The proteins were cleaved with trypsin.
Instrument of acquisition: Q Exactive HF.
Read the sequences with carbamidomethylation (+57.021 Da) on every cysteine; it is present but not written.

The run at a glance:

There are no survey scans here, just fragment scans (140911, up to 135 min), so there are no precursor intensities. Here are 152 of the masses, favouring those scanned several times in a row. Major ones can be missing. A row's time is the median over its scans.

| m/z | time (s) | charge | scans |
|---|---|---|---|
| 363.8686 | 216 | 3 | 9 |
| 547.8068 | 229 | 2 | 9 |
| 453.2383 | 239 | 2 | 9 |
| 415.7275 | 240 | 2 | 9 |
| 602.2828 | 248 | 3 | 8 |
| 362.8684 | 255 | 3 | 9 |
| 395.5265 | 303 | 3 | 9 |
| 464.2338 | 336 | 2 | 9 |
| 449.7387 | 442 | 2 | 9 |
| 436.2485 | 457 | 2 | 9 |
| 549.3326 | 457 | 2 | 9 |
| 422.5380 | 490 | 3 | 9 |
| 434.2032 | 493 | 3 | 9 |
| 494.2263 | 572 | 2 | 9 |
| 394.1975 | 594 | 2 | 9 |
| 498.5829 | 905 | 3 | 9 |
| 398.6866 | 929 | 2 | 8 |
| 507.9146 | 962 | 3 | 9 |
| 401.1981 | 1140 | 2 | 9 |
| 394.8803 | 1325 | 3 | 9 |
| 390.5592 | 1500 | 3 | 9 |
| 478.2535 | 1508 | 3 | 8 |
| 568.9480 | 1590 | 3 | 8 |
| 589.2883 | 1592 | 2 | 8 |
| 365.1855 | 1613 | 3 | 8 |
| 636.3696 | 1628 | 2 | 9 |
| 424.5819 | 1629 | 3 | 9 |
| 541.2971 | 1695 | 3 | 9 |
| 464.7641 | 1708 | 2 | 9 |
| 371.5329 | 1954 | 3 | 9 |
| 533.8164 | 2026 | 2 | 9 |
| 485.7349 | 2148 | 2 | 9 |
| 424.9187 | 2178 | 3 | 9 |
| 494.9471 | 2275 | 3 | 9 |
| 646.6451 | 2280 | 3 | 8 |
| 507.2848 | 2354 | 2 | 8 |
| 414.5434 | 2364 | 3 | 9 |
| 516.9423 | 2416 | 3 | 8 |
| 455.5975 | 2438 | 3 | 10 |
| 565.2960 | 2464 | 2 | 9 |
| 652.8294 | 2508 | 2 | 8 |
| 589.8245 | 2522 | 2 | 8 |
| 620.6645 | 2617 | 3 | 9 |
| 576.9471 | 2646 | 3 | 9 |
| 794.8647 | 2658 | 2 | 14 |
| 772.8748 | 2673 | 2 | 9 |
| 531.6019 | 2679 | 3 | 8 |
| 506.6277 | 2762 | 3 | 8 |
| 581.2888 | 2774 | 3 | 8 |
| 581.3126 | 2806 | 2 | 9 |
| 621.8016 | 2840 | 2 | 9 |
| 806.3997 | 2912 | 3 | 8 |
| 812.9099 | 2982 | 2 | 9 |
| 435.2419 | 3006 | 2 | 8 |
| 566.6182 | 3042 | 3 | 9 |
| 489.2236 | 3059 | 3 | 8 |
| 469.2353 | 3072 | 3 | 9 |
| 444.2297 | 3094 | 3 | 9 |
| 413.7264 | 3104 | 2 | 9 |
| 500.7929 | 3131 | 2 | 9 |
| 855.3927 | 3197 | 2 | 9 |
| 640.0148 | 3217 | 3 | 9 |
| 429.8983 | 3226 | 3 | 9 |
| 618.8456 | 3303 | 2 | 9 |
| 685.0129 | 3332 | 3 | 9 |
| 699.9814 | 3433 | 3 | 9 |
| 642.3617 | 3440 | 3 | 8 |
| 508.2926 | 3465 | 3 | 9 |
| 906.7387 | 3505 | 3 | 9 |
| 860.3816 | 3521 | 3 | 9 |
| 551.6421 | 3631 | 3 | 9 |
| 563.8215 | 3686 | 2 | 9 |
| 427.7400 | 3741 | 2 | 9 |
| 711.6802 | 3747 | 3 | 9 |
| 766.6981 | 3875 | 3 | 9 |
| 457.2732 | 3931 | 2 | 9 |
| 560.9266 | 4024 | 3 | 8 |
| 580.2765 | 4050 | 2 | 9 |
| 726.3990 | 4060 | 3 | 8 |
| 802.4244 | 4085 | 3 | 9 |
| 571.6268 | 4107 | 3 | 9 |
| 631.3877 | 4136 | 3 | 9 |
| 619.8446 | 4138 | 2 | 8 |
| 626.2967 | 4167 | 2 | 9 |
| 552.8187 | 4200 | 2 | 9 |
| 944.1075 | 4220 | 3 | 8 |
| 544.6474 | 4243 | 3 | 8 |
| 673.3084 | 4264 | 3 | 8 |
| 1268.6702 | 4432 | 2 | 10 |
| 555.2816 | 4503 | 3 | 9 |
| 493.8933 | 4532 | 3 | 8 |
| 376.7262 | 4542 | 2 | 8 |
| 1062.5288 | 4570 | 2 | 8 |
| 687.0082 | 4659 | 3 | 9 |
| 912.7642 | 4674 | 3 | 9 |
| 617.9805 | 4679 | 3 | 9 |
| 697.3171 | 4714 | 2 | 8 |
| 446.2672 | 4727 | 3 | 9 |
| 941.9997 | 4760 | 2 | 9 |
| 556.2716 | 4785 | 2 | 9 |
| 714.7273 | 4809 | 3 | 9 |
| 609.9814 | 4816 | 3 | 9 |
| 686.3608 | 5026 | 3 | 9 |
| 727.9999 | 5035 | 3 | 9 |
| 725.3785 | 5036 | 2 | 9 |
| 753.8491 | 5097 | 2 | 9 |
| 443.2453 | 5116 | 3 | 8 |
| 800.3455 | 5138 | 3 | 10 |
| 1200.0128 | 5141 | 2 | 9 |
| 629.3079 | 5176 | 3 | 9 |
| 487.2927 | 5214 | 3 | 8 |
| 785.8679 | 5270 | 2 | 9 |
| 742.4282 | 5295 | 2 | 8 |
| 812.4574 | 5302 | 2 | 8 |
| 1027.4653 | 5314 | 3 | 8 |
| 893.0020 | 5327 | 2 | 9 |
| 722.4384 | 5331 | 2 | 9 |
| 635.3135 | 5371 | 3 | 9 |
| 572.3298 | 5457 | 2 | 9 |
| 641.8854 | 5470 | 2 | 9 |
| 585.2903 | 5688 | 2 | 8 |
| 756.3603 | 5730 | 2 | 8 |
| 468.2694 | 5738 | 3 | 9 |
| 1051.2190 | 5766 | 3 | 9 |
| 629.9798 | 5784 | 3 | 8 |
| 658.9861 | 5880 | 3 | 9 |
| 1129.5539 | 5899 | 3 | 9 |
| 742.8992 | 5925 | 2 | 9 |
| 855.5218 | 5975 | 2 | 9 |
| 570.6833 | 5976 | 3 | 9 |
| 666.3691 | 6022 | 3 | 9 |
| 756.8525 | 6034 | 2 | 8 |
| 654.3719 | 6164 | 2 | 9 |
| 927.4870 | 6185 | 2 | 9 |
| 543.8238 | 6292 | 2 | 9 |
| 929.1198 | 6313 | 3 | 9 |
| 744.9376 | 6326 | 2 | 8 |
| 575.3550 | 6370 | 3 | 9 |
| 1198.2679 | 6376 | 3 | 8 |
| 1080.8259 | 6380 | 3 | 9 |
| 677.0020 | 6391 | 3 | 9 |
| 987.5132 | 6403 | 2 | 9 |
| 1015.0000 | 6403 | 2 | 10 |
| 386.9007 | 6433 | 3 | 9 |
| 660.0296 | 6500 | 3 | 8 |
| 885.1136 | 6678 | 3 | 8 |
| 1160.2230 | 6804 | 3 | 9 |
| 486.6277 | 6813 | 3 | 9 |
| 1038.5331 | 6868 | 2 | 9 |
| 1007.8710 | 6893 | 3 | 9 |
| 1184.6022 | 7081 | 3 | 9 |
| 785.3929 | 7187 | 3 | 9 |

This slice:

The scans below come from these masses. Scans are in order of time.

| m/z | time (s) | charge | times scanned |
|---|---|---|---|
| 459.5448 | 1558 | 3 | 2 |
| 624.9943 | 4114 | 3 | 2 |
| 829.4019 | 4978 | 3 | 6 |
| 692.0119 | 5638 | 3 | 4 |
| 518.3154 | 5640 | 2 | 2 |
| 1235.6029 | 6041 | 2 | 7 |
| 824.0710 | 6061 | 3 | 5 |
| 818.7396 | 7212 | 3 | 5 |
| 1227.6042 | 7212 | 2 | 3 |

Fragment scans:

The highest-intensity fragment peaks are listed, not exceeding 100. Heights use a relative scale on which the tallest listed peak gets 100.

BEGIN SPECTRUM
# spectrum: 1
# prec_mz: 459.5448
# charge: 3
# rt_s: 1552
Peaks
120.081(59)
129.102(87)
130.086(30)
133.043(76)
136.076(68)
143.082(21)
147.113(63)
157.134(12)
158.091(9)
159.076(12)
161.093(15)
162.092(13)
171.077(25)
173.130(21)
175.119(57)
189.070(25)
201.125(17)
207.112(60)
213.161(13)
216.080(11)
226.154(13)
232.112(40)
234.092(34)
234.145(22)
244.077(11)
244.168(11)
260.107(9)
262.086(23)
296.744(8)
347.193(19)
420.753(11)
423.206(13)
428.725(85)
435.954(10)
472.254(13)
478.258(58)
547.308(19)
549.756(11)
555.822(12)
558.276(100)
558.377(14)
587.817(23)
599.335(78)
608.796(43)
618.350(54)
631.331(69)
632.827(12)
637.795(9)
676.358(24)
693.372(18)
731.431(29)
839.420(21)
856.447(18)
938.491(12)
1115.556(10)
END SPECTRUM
Best hit: CTCVYGFTGRR (99%)
Fragment ions: y1 at 175.119; y6 at 693.372; y6++ at 347.193; y7 at 856.447; y7++ at 428.725; y8++ at 478.258; y9 at 1115.556; y9++ at 558.276; y10++ at 608.796; b2 at 262.086; y1-NH3 at 158.091; y5-H2O at 618.350; y6-NH3 at 676.358; y7-NH3 at 839.420; y8-NH3 at 938.491; y9-NH3++ at 549.756; b2-H2O at 244.077; a1 at 133.043; a2 at 234.092; internal TG at 159.076; internal CV-CO at 232.112; internal CV at 260.107; immonium F at 120.081; immonium Y at 136.076

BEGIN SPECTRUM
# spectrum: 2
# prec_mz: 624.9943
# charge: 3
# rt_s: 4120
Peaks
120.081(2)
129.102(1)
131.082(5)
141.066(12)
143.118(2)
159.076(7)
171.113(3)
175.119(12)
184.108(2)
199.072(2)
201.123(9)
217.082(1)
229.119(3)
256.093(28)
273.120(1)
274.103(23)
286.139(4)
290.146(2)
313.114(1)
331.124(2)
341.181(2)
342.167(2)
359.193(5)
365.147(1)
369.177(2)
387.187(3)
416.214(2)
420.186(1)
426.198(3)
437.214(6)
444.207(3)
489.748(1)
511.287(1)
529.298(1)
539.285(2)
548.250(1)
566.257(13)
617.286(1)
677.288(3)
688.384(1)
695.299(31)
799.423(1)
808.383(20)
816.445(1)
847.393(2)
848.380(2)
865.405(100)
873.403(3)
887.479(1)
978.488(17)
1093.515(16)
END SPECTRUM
Best hit: unknown

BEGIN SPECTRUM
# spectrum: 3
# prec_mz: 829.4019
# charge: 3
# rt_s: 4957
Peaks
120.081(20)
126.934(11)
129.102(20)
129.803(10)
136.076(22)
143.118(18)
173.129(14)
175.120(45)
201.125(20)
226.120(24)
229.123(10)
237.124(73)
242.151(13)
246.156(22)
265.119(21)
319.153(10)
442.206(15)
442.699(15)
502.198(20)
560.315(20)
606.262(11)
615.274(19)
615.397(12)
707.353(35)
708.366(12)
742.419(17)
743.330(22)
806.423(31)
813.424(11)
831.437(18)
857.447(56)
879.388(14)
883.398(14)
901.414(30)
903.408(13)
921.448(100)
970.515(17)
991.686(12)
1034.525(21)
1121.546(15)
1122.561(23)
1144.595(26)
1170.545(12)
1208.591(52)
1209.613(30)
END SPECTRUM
Best hit: TYPQEM[Oxidation]IQTGISSIDVM[Oxidation]NSIAR (99%)
Fragment ions: y1 at 175.120; y2 at 246.156; y5 at 560.315; y6 at 707.353; y7 at 806.423; y8 at 921.448; y9 at 1034.525; y10 at 1121.546; y11 at 1208.591; b2 at 265.119; b7 at 879.388; y7-CH4SO at 742.419; y8-CH4SO at 857.447; y11-CH4SO at 1144.595; a2 at 237.124; internal IS-CO at 173.129; internal IS at 201.125; internal PQ at 226.120; internal IQ at 242.151; internal PQEM[Oxidation] at 502.198; immonium Y at 136.076

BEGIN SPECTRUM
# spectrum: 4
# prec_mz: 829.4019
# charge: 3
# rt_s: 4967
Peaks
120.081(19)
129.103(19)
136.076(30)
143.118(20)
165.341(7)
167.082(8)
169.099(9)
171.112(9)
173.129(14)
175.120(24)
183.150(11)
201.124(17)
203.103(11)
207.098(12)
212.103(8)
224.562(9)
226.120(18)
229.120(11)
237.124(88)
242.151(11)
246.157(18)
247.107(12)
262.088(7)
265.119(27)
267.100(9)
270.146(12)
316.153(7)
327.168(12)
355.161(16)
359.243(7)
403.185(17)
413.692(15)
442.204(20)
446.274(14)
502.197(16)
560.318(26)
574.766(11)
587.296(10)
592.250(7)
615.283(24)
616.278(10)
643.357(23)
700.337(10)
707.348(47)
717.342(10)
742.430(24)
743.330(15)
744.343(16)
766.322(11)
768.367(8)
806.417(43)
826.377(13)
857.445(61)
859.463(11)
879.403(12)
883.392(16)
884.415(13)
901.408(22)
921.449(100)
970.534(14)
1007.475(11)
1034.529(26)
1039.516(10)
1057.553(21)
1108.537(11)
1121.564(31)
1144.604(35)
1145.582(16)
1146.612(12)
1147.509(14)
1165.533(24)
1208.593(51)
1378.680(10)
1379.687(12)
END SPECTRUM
The same precursor as scan 3 and at about the same time. Shared peaks include scan 3's y2, y5, y6, y7, y8, y9, y10 and y11.
Best hit: TYPQEM[Oxidation]IQTGISSIDVM[Oxidation]NSIAR (99%)
Fragment ions: y1 at 175.120; y2 at 246.157; y3 at 359.243; y4 at 446.274; y5 at 560.318; y6 at 707.348; y7 at 806.417; y8 at 921.449; y9 at 1034.529; y10 at 1121.564; y11 at 1208.593; y13 at 1378.680; b2 at 265.119; b6 at 766.322; b7 at 879.403; b10 at 1165.533; y6-CH4SO at 643.357; y8-CH4SO at 857.445; y9-CH4SO at 970.534; y11-CH4SO at 1144.604; b2-H2O at 247.107; b10-H2O at 1147.509; a2 at 237.124; internal GI-CO at 143.118; internal GI at 171.112; internal IS-CO at 173.129; internal IS at 201.124; internal PQ at 226.120; internal ID at 229.120; internal IQ at 242.151; internal M[Oxidation]N at 262.088; internal SID at 316.153; internal PQE at 355.161; internal SSID at 403.185; internal PQEM[Oxidation] at 502.197; internal PQEM[Oxidation]I at 615.283; immonium Y at 136.076; y13 isotope at 1379.687

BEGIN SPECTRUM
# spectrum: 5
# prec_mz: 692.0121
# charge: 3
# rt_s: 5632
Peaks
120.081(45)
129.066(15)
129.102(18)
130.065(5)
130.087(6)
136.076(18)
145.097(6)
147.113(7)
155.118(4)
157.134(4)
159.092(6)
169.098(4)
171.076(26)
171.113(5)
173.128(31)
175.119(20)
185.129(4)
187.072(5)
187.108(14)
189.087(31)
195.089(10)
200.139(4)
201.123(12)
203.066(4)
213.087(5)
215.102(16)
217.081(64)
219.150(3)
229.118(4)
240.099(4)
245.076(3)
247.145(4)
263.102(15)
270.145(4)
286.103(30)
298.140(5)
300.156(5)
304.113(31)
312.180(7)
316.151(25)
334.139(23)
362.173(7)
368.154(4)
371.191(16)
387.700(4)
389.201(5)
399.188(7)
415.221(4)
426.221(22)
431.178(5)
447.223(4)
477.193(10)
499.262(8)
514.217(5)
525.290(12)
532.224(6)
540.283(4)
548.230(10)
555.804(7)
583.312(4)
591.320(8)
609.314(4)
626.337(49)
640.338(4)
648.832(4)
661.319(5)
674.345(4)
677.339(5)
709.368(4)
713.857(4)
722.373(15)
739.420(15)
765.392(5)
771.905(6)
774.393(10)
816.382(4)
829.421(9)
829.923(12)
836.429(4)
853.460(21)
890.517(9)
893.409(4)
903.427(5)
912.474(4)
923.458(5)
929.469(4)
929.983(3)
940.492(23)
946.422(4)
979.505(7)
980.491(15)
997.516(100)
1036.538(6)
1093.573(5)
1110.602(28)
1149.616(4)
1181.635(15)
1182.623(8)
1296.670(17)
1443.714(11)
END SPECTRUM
Best hit: TDSIDVFDALGSNITVNHR (99%)
Fragment ions: y1 at 175.119; y2 at 312.180; y3 at 426.221; y4 at 525.290; y5 at 626.337; y6 at 739.420; y7 at 853.460; y8 at 940.492; y9 at 997.516; y9++ at 499.262; y10 at 1110.602; y10++ at 555.804; y11 at 1181.635; y11++ at 591.320; y12 at 1296.670; y12++ at 648.832; y13++ at 722.373; y14++ at 771.905; y15++ at 829.421; y17++ at 929.469; b2 at 217.081; b3 at 304.113; b5 at 532.224; y5-NH3 at 609.314; y7-NH3 at 836.429; y9-H2O at 979.505; y9-NH3 at 980.491; y10-NH3 at 1093.573; y13-NH3++ at 713.857; b3-H2O at 286.103; b4-H2O at 399.188; b5-H2O at 514.217; b9-H2O at 946.422; a2 at 189.087; internal AL-CO at 157.134; internal LG at 171.113; internal SI-CO at 173.128; internal AL at 185.129; internal DA at 187.072; internal DV-CO at 187.108; internal SI at 201.123; internal DS at 203.066; internal DV at 215.102; internal VF-CO at 219.150; internal ID at 229.118; internal VF at 247.145; internal FD at 263.102; internal DSI-H2O at 298.140; internal DAL at 300.156; internal DSI at 316.151; internal FDA at 334.139; internal DVF at 362.173; internal SIDV at 415.221; internal DSID at 431.178; internal FDAL at 447.223; immonium F at 120.081; y15++ isotope at 829.923

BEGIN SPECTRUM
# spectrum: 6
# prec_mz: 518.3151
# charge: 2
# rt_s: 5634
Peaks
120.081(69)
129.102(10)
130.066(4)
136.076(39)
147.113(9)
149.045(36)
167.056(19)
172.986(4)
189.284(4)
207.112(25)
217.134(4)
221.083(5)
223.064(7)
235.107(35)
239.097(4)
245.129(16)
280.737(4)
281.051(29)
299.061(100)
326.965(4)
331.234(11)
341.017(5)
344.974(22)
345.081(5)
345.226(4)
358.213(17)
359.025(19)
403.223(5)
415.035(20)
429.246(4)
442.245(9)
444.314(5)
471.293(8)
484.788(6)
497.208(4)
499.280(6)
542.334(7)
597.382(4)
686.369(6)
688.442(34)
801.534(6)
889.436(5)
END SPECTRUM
Best hit: YAIPFILAK (98%)
Fragment ions: y1 at 147.113; y3 at 331.234; y4 at 444.314; y6 at 688.442; y7 at 801.534; b2 at 235.107; y1-H2O at 129.102; a2 at 207.112; internal IPF at 358.213; internal AIPF at 429.246; internal IPFI at 471.293; internal PFILA at 542.334; immonium F at 120.081; immonium Y at 136.076

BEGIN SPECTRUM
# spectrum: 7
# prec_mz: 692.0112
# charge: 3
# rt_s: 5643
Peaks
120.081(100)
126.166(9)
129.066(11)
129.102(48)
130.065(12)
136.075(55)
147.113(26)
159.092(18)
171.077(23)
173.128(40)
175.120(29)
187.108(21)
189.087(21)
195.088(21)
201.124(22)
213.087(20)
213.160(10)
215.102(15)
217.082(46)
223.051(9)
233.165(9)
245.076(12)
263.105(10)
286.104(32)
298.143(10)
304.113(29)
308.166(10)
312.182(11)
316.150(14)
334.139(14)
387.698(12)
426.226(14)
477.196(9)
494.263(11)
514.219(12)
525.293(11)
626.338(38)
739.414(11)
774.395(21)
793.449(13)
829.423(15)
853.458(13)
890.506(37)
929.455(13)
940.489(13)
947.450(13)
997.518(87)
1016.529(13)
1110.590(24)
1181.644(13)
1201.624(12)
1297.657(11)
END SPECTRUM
Same precursor as scan 5 and at about the same time. Recurring here: scan 5's y5, y6, y7, y8, y9, y10, y11 and y15++.
Best hit: TDSIDVFDALGSNITVNHR (99%)
Fragment ions: y1 at 175.120; y2 at 312.182; y3 at 426.226; y4 at 525.293; y5 at 626.338; y6 at 739.414; y7 at 853.458; y8 at 940.489; y9 at 997.518; y10 at 1110.590; y11 at 1181.644; y15++ at 829.423; b2 at 217.082; b3 at 304.113; b3-H2O at 286.104; b5-H2O at 514.219; a2 at 189.087; internal SI-CO at 173.128; internal DV-CO at 187.108; internal SI at 201.124; internal DV at 215.102; internal FD at 263.105; internal DSI-H2O at 298.143; internal DSI at 316.150; internal FDA at 334.139; internal DVFD at 477.196; immonium F at 120.081

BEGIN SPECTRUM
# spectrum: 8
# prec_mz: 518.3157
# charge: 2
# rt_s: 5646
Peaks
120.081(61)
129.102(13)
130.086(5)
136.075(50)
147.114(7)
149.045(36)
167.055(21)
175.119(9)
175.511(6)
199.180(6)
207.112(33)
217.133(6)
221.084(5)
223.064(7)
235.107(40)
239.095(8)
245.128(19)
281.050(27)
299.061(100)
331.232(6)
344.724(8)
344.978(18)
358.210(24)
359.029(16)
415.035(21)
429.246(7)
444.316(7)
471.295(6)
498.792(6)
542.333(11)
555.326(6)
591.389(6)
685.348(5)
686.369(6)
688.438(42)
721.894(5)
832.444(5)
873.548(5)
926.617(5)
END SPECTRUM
Same precursor as scan 6 and at about the same time. Shared peaks include that scan's b2, y1, y3, y4 and y6.
Best hit: YAIPFILAK (99%)
Fragment ions: y1 at 147.114; y3 at 331.232; y4 at 444.316; y5 at 591.389; y6 at 688.438; y6++ at 344.724; b2 at 235.107; y1-H2O at 129.102; y1-NH3 at 130.086; a2 at 207.112; internal IPF at 358.210; internal AIPF at 429.246; internal IPFI at 471.295; internal PFILA at 542.333; immonium F at 120.081; immonium Y at 136.075

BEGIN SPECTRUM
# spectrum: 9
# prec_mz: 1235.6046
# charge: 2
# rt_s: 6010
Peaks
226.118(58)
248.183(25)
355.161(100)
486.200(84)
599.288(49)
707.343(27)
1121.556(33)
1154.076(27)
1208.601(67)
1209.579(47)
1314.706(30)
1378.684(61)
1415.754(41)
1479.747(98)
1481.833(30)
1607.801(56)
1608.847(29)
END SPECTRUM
Compared with scan 3, the neutral mass is about 15.99 Da lighter. The peaks in common include that scan's y6, y10 and y11.
Best hit: TYPQEMIQTGISSIDVM[Oxidation]NSIAR (90%)
Fragment ions: y6 at 707.343; y10 at 1121.556; y11 at 1208.601; y13 at 1378.684; y14 at 1479.747; y15 at 1607.801; internal PQE at 355.161; internal PQEM at 486.200

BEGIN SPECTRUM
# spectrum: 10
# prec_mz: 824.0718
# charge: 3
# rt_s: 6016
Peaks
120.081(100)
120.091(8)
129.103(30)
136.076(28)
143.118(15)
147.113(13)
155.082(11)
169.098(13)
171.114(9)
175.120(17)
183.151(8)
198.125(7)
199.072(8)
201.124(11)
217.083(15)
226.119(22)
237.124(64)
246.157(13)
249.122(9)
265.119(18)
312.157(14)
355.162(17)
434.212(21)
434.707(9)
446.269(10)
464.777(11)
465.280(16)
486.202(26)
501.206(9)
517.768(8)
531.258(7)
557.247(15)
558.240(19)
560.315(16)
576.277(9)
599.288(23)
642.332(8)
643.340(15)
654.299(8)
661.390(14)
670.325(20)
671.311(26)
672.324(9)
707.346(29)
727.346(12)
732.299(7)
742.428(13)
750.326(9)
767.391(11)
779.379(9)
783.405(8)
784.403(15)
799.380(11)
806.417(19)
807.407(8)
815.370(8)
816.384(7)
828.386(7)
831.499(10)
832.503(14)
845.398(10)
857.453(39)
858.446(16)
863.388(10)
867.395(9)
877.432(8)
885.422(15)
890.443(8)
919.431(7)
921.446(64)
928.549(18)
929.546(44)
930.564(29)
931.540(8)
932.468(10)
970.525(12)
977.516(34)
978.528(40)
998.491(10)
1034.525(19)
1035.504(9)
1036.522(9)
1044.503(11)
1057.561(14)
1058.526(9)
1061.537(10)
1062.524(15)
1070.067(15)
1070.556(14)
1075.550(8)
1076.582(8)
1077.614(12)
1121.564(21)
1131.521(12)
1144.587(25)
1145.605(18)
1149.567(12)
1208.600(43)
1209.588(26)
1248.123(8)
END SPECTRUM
The same neutral mass as scan 9, in a different charge state and at about the same time. Shared peaks include that scan's y6, y10 and y11.
Best hit: TYPQEMIQTGISSIDVM[Oxidation]NSIAR (99%)
Fragment ions: y1 at 175.120; y2 at 246.157; y4 at 446.269; y5 at 560.315; y6 at 707.346; y7 at 806.417; y8 at 921.446; y9 at 1034.525; y9++ at 517.768; y10 at 1121.564; y11 at 1208.600; b2 at 265.119; b6 at 750.326; b7 at 863.388; y8-CH4SO at 857.453; y10-CH4SO at 1057.561; b6-H2O at 732.299; b7-H2O at 845.398; b10-H2O at 1131.521; a2 at 237.124; internal PQE at 355.162; internal PQEM at 486.202; internal PQEMI at 599.288; internal PQEMIQ at 727.346; immonium Y at 136.076

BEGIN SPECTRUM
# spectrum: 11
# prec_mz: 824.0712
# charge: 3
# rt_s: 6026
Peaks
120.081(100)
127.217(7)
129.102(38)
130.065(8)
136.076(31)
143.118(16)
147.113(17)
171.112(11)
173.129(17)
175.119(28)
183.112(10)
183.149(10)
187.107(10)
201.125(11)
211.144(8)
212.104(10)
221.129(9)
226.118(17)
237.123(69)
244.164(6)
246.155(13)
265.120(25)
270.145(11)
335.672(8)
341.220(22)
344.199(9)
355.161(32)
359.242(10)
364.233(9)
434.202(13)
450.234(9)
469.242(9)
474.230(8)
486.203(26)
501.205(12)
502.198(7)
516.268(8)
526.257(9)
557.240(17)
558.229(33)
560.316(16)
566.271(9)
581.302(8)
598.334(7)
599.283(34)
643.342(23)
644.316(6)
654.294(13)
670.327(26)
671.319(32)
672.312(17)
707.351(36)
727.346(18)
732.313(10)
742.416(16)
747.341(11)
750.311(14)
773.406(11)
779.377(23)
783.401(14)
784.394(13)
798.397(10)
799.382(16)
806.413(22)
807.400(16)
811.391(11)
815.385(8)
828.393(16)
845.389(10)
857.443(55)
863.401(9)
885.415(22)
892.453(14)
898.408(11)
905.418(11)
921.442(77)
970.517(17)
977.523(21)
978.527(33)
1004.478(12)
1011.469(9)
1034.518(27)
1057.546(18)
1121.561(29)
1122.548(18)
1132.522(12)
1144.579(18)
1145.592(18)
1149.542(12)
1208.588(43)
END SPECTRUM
Same precursor as scan 10 and at about the same time. The peaks in common include scan 10's y2, y5, y6, y7, y8, y9, y10 and y11.
Best hit: TYPQEMIQTGISSIDVM[Oxidation]NSIAR (99%)
Fragment ions: y1 at 175.119; y2 at 246.155; y3 at 359.242; y5 at 560.316; y6 at 707.351; y7 at 806.413; y8 at 921.442; y9 at 1034.518; y10 at 1121.561; y11 at 1208.588; b2 at 265.120; b6 at 750.311; b7 at 863.401; b10 at 1149.542; y7-CH4SO at 742.416; y8-CH4SO at 857.443; b6-H2O at 732.313; b7-H2O at 845.389; a2 at 237.123; internal PQE at 355.161; internal PQEM at 486.203; internal PQEMI at 599.283; internal PQEMIQ at 727.346; immonium Y at 136.076

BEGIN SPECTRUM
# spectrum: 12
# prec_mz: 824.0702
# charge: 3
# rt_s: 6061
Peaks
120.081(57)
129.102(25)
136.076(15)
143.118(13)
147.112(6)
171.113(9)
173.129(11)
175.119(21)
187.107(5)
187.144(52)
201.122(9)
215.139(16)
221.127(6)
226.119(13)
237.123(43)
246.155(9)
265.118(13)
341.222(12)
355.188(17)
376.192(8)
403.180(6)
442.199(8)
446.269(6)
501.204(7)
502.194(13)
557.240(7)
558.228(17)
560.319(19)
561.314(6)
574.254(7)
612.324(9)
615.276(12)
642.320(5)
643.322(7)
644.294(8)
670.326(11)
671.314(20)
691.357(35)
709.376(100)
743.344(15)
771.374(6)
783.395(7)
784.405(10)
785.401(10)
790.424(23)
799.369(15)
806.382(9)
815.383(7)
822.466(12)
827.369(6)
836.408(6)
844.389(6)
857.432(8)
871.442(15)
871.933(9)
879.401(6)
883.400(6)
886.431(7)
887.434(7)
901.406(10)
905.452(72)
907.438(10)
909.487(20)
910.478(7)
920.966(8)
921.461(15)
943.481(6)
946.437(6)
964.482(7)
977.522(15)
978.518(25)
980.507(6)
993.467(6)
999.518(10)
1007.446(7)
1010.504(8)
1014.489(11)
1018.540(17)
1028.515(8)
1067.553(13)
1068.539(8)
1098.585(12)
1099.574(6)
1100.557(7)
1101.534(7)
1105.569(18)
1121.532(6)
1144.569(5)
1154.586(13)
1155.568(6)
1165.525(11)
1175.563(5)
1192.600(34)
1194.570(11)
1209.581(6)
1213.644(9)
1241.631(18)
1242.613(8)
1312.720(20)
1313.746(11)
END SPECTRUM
Same precursor as scan 11. A modification may sit on another residue here, which would move the fragments between the two sites. Shared peaks include scan 11's b2, y1, y2 and y5.
Best hit: TYPQEM[Oxidation]IQTGISSIDVMNSIAR (99%)
Fragment ions: y1 at 175.119; y2 at 246.155; y4 at 446.269; y5 at 560.319; y6 at 691.357; y7 at 790.424; y8 at 905.452; y9 at 1018.540; y10 at 1105.569; y11 at 1192.600; b2 at 265.118; b7 at 879.401; b8 at 1007.446; b10 at 1165.525; y8-H2O at 887.434; y11-NH3 at 1175.563; a2 at 237.123; internal SSID at 403.180; internal PQEM[Oxidation] at 502.194; internal PQEM[Oxidation]IQ at 743.344; immonium Y at 136.076

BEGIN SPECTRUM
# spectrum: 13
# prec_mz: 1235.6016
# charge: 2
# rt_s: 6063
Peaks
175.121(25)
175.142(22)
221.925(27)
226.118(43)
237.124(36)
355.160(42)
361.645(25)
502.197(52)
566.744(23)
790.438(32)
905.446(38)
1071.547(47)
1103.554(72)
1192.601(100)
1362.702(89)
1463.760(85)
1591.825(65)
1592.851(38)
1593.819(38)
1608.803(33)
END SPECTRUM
The same neutral mass as scan 12, in a different charge state and at about the same time. Recurring here: scan 12's y1, y7, y8 and y11.
Best hit: TYPQEM[Oxidation]IQTGISSIDVMNSIAR (90%)
Fragment ions: y1 at 175.121; y7 at 790.438; y8 at 905.446; y11 at 1192.601; y13 at 1362.702; y14 at 1463.760; y15 at 1591.825; y20++ at 1103.554; y20-CH4SO++ at 1071.547; a2 at 237.124; internal PQ at 226.118; internal PQEM[Oxidation] at 502.197

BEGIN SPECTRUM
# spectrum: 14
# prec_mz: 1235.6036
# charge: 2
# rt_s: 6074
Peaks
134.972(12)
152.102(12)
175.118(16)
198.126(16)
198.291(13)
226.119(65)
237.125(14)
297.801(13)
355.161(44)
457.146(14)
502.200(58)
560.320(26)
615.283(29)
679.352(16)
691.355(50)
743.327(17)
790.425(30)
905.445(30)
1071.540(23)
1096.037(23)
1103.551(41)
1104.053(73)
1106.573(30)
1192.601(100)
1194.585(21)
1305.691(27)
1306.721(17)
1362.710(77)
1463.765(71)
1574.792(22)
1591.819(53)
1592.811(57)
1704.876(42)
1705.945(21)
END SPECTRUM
Same neutral mass as scan 12, at another charge and at about the same time. The peaks in common include scan 12's y1, y5, y6, y7, y8 and y11.
Best hit: TYPQEM[Oxidation]IQTGISSIDVMNSIAR (99%)
Fragment ions: y1 at 175.118; y5 at 560.320; y6 at 691.355; y7 at 790.425; y8 at 905.445; y11 at 1192.601; y12 at 1305.691; y13 at 1362.710; y14 at 1463.765; y15 at 1591.819; y16 at 1704.876; y20++ at 1103.551; y15-NH3 at 1574.792; a2 at 237.125; internal PQ-CO at 198.126; internal PQ at 226.119; internal PQE at 355.161; internal PQEM[Oxidation] at 502.200; internal PQEM[Oxidation]I at 615.283; y20++ isotope at 1104.053; y15 isotope at 1592.811

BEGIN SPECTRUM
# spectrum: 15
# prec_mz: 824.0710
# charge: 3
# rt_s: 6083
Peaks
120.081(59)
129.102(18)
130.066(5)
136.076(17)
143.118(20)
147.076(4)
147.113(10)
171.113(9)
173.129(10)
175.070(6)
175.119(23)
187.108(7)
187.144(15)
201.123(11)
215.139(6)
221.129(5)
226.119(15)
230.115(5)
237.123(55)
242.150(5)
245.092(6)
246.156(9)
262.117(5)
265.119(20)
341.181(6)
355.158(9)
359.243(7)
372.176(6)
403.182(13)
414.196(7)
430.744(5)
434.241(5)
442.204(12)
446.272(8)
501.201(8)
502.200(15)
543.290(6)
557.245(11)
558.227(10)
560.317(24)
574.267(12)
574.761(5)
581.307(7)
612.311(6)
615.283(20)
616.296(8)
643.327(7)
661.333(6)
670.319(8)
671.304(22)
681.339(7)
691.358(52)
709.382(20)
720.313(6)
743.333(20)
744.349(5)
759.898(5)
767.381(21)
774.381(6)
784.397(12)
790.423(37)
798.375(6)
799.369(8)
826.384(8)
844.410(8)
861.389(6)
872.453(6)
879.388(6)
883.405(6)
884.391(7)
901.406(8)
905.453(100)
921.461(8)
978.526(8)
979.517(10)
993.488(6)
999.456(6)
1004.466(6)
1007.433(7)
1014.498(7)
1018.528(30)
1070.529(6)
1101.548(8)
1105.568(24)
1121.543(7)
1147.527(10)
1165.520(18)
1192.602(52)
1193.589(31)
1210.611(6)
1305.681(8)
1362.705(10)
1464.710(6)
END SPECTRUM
Same precursor as scan 11. A modification may sit on another residue here, which would move the fragments between the two sites. The peaks in common include that scan's b2, y1, y2, y3 and y5.
Best hit: TYPQEM[Oxidation]IQTGISSIDVMNSIAR (99%)
Fragment ions: y1 at 175.119; y2 at 246.156; y3 at 359.243; y4 at 446.272; y5 at 560.317; y6 at 691.358; y7 at 790.423; y8 at 905.453; y9 at 1018.528; y10 at 1105.568; y11 at 1192.602; y12 at 1305.681; y13 at 1362.705; b2 at 265.119; b7 at 879.388; b10 at 1165.520; y5-NH3 at 543.290; b7-H2O at 861.389; a2 at 237.123; internal GI-CO at 143.118; internal SS-CO at 147.076; internal GI at 171.113; internal IS-CO at 173.129; internal SS at 175.070; internal IS at 201.123; internal PQ at 226.119; internal QT at 230.115; internal IQ at 242.150; internal SSID at 403.182; internal PQEM[Oxidation] at 502.200; internal PQEM[Oxidation]I at 615.283; immonium Y at 136.076

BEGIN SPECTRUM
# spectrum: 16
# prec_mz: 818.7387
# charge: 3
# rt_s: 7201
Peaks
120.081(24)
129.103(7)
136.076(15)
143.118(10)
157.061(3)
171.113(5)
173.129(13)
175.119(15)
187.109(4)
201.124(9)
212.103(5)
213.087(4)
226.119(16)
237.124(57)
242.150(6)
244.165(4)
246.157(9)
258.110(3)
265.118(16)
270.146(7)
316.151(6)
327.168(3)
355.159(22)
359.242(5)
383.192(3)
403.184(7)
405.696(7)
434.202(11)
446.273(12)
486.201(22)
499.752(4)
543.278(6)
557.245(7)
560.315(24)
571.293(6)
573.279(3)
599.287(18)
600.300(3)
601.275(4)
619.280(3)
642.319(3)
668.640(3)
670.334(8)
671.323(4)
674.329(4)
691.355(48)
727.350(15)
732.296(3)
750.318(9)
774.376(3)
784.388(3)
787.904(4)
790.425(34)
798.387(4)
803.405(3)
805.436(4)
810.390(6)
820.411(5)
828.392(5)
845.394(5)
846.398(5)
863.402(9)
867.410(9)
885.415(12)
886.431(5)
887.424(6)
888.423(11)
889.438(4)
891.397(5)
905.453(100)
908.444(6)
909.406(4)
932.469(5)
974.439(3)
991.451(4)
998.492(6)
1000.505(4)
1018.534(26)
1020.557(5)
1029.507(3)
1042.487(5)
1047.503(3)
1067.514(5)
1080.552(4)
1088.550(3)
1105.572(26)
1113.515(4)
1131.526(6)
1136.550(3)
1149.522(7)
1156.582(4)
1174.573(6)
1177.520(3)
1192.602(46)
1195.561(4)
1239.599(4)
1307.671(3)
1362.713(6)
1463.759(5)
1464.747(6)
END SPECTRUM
Against scan 13, this peptide measures about 15.99 Da lighter. The peaks in common include that scan's y1, y7, y8, y11, y13 and y14.
Best hit: TYPQEMIQTGISSIDVMNSIAR (99%)
Fragment ions: y1 at 175.119; y2 at 246.157; y3 at 359.242; y4 at 446.273; y5 at 560.315; y6 at 691.355; y7 at 790.425; y8 at 905.453; y9 at 1018.534; y10 at 1105.572; y11 at 1192.602; y13 at 1362.713; y14 at 1463.759; b2 at 265.118; b5 at 619.280; b6 at 750.318; b7 at 863.402; b8 at 991.451; b10 at 1149.522; y6-NH3 at 674.329; y8-NH3 at 888.423; y10-NH3 at 1088.550; y11-H2O at 1174.573; y15-NH3++ at 787.904; b6-H2O at 732.296; b7-H2O at 845.394; b8-NH3 at 974.439; b10-H2O at 1131.526; a2 at 237.124; internal GI-CO at 143.118; internal GI at 171.113; internal IS-CO at 173.129; internal IS at 201.124; internal PQ at 226.119; internal IQ at 242.150; internal QE at 258.110; internal SID at 316.151; internal PQE at 355.159; internal SSID at 403.184; internal PQEM at 486.201; internal PQEMI at 599.287; internal PQEMIQ at 727.350; immonium Y at 136.076; b7-H2O isotope at 846.398

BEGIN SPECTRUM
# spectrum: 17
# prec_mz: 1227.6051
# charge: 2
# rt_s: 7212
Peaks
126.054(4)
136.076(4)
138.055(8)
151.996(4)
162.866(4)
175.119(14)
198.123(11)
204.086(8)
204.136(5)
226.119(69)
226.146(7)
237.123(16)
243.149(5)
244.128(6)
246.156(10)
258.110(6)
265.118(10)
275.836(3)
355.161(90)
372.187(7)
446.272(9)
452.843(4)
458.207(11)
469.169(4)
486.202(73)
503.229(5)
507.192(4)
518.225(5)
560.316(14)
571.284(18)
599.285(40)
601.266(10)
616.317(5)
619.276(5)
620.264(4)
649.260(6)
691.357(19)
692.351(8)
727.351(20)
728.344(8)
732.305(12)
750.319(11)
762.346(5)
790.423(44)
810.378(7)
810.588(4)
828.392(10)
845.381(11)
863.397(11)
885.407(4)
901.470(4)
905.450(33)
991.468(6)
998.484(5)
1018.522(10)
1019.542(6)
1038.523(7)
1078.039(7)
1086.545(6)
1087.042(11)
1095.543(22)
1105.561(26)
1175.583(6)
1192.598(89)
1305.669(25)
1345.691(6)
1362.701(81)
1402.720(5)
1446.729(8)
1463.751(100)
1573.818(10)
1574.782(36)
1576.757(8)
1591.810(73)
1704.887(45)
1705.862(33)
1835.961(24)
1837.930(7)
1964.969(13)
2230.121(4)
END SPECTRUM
Same neutral mass as scan 16, in a different charge state and at about the same time. Shared peaks include scan 16's y6, y7, y8, y9, y10, y11, y13 and y14.
Best hit: TYPQEMIQTGISSIDVMNSIAR (99%)
Fragment ions: y1 at 175.119; y2 at 246.156; y4 at 446.272; y5 at 560.316; y6 at 691.357; y7 at 790.423; y8 at 905.450; y9 at 1018.522; y10 at 1105.561; y11 at 1192.598; y12 at 1305.669; y13 at 1362.701; y14 at 1463.751; y15 at 1591.810; y16 at 1704.887; y18 at 1964.969; y20++ at 1095.543; b2 at 265.118; b5 at 619.276; b6 at 750.319; b7 at 863.397; b8 at 991.468; y11-NH3 at 1175.583; y13-NH3 at 1345.691; y14-NH3 at 1446.729; y15-H2O at 1573.818; y15-NH3 at 1574.782; y19-NH3++ at 1038.523; y20-H2O++ at 1086.545; y20-NH3++ at 1087.042; b5-H2O at 601.266; b6-H2O at 732.305; b7-H2O at 845.381; a2 at 237.123; internal PQ-CO at 198.123; internal PQ at 226.119; internal QE at 258.110; internal PQE at 355.161; internal PQEM at 486.202; internal YPQE at 518.225; internal PQEMI at 599.285; immonium Y at 136.076

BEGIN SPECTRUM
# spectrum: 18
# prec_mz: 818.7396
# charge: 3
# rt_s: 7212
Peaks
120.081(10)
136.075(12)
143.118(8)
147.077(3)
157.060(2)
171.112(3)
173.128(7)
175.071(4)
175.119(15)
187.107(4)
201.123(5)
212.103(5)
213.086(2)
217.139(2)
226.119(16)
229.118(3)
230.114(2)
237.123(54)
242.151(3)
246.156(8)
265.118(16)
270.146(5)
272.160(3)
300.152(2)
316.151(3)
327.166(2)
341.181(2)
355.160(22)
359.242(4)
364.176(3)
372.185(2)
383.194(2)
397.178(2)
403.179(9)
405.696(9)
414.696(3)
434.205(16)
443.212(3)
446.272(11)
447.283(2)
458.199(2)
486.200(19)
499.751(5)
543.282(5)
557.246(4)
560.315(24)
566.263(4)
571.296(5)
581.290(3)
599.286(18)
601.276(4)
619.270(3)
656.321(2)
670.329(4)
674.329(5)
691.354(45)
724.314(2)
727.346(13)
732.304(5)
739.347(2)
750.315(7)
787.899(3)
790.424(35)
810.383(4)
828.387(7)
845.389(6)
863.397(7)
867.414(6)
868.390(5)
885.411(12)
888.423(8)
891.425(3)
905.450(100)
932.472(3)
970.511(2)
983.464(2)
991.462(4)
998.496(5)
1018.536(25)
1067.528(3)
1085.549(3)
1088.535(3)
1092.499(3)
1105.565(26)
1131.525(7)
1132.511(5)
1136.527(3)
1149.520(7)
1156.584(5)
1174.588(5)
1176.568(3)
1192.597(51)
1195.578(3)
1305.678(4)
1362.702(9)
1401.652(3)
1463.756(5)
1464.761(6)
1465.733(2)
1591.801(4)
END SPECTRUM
The same neutral mass as scan 17, in a different charge state and at about the same time. Recurring here: scan 17's y8, y9, y10, y11, y12, y13, y14 and y15.
Best hit: TYPQEMIQTGISSIDVMNSIAR (99%)
Fragment ions: y1 at 175.119; y2 at 246.156; y3 at 359.242; y4 at 446.272; y5 at 560.315; y6 at 691.354; y7 at 790.424; y8 at 905.450; y9 at 1018.536; y10 at 1105.565; y11 at 1192.597; y12 at 1305.678; y13 at 1362.702; y14 at 1463.756; y15 at 1591.801; b2 at 265.118; b5 at 619.270; b6 at 750.315; b7 at 863.397; b8 at 991.462; b9 at 1092.499; b10 at 1149.520; y5-NH3 at 543.282; y6-NH3 at 674.329; y8-NH3 at 888.423; y10-NH3 at 1088.535; y11-H2O at 1174.588; y15-NH3++ at 787.899; b6-H2O at 732.304; b7-H2O at 845.389; b10-H2O at 1131.525; a2 at 237.123; internal GI-CO at 143.118; internal SS-CO at 147.077; internal SS-H2O at 157.060; internal GI at 171.112; internal IS-CO at 173.128; internal SS at 175.071; internal IS at 201.123; internal QT-H2O at 212.103; internal PQ at 226.119; internal ID at 229.118; internal QT at 230.114; internal IQ at 242.151; internal TGI at 272.160; internal SID at 316.151; internal PQE at 355.160; internal SSID at 403.179; internal PQEM at 486.200; internal PQEMI at 599.286; internal PQEMIQ at 727.346; immonium Y at 136.075; y14 isotope at 1464.761

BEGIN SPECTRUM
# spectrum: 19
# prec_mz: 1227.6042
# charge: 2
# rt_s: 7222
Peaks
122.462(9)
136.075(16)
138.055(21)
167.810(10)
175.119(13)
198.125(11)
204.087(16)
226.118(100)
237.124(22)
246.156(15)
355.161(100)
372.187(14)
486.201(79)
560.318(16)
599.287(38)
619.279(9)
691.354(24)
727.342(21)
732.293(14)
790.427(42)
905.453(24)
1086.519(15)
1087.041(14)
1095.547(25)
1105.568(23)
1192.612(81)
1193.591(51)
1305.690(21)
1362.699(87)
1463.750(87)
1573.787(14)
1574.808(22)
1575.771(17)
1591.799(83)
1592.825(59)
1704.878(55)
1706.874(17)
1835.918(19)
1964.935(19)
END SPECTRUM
The same neutral mass as scan 16, at another charge and at about the same time. The peaks in common include that scan's y5, y6, y7, y8, y10, y11, y13 and y14.
Best hit: TYPQEMIQTGISSIDVMNSIAR (99%)
Fragment ions: y1 at 175.119; y2 at 246.156; y5 at 560.318; y6 at 691.354; y7 at 790.427; y8 at 905.453; y10 at 1105.568; y11 at 1192.612; y12 at 1305.690; y13 at 1362.699; y14 at 1463.750; y15 at 1591.799; y16 at 1704.878; y17 at 1835.918; y20++ at 1095.547; b5 at 619.279; y15-H2O at 1573.787; y15-NH3 at 1574.808; y20-NH3++ at 1087.041; b6-H2O at 732.293; a2 at 237.124; internal PQ-CO at 198.125; internal PQ at 226.118; internal PQE at 355.161; internal PQEM at 486.201; internal PQEMI at 599.287; internal PQEMIQ at 727.342; immonium Y at 136.075

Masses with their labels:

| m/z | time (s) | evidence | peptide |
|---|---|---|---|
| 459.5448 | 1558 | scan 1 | CTCVYGFTGRR |
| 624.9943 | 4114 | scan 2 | not assigned |
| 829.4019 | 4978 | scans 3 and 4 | TYPQEM[Oxidation]IQTGISSIDVM[Oxidation]NSIAR |
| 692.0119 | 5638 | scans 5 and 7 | TDSIDVFDALGSNITVNHR |
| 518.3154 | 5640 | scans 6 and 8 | YAIPFILAK |
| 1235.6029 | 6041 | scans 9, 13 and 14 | TYPQEM[Oxidation]IQTGISSIDVMNSIAR |
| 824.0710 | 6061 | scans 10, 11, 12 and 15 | TYPQEMIQTGISSIDVM[Oxidation]NSIAR |
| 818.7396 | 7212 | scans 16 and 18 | TYPQEMIQTGISSIDVMNSIAR |
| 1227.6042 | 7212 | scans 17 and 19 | TYPQEMIQTGISSIDVMNSIAR |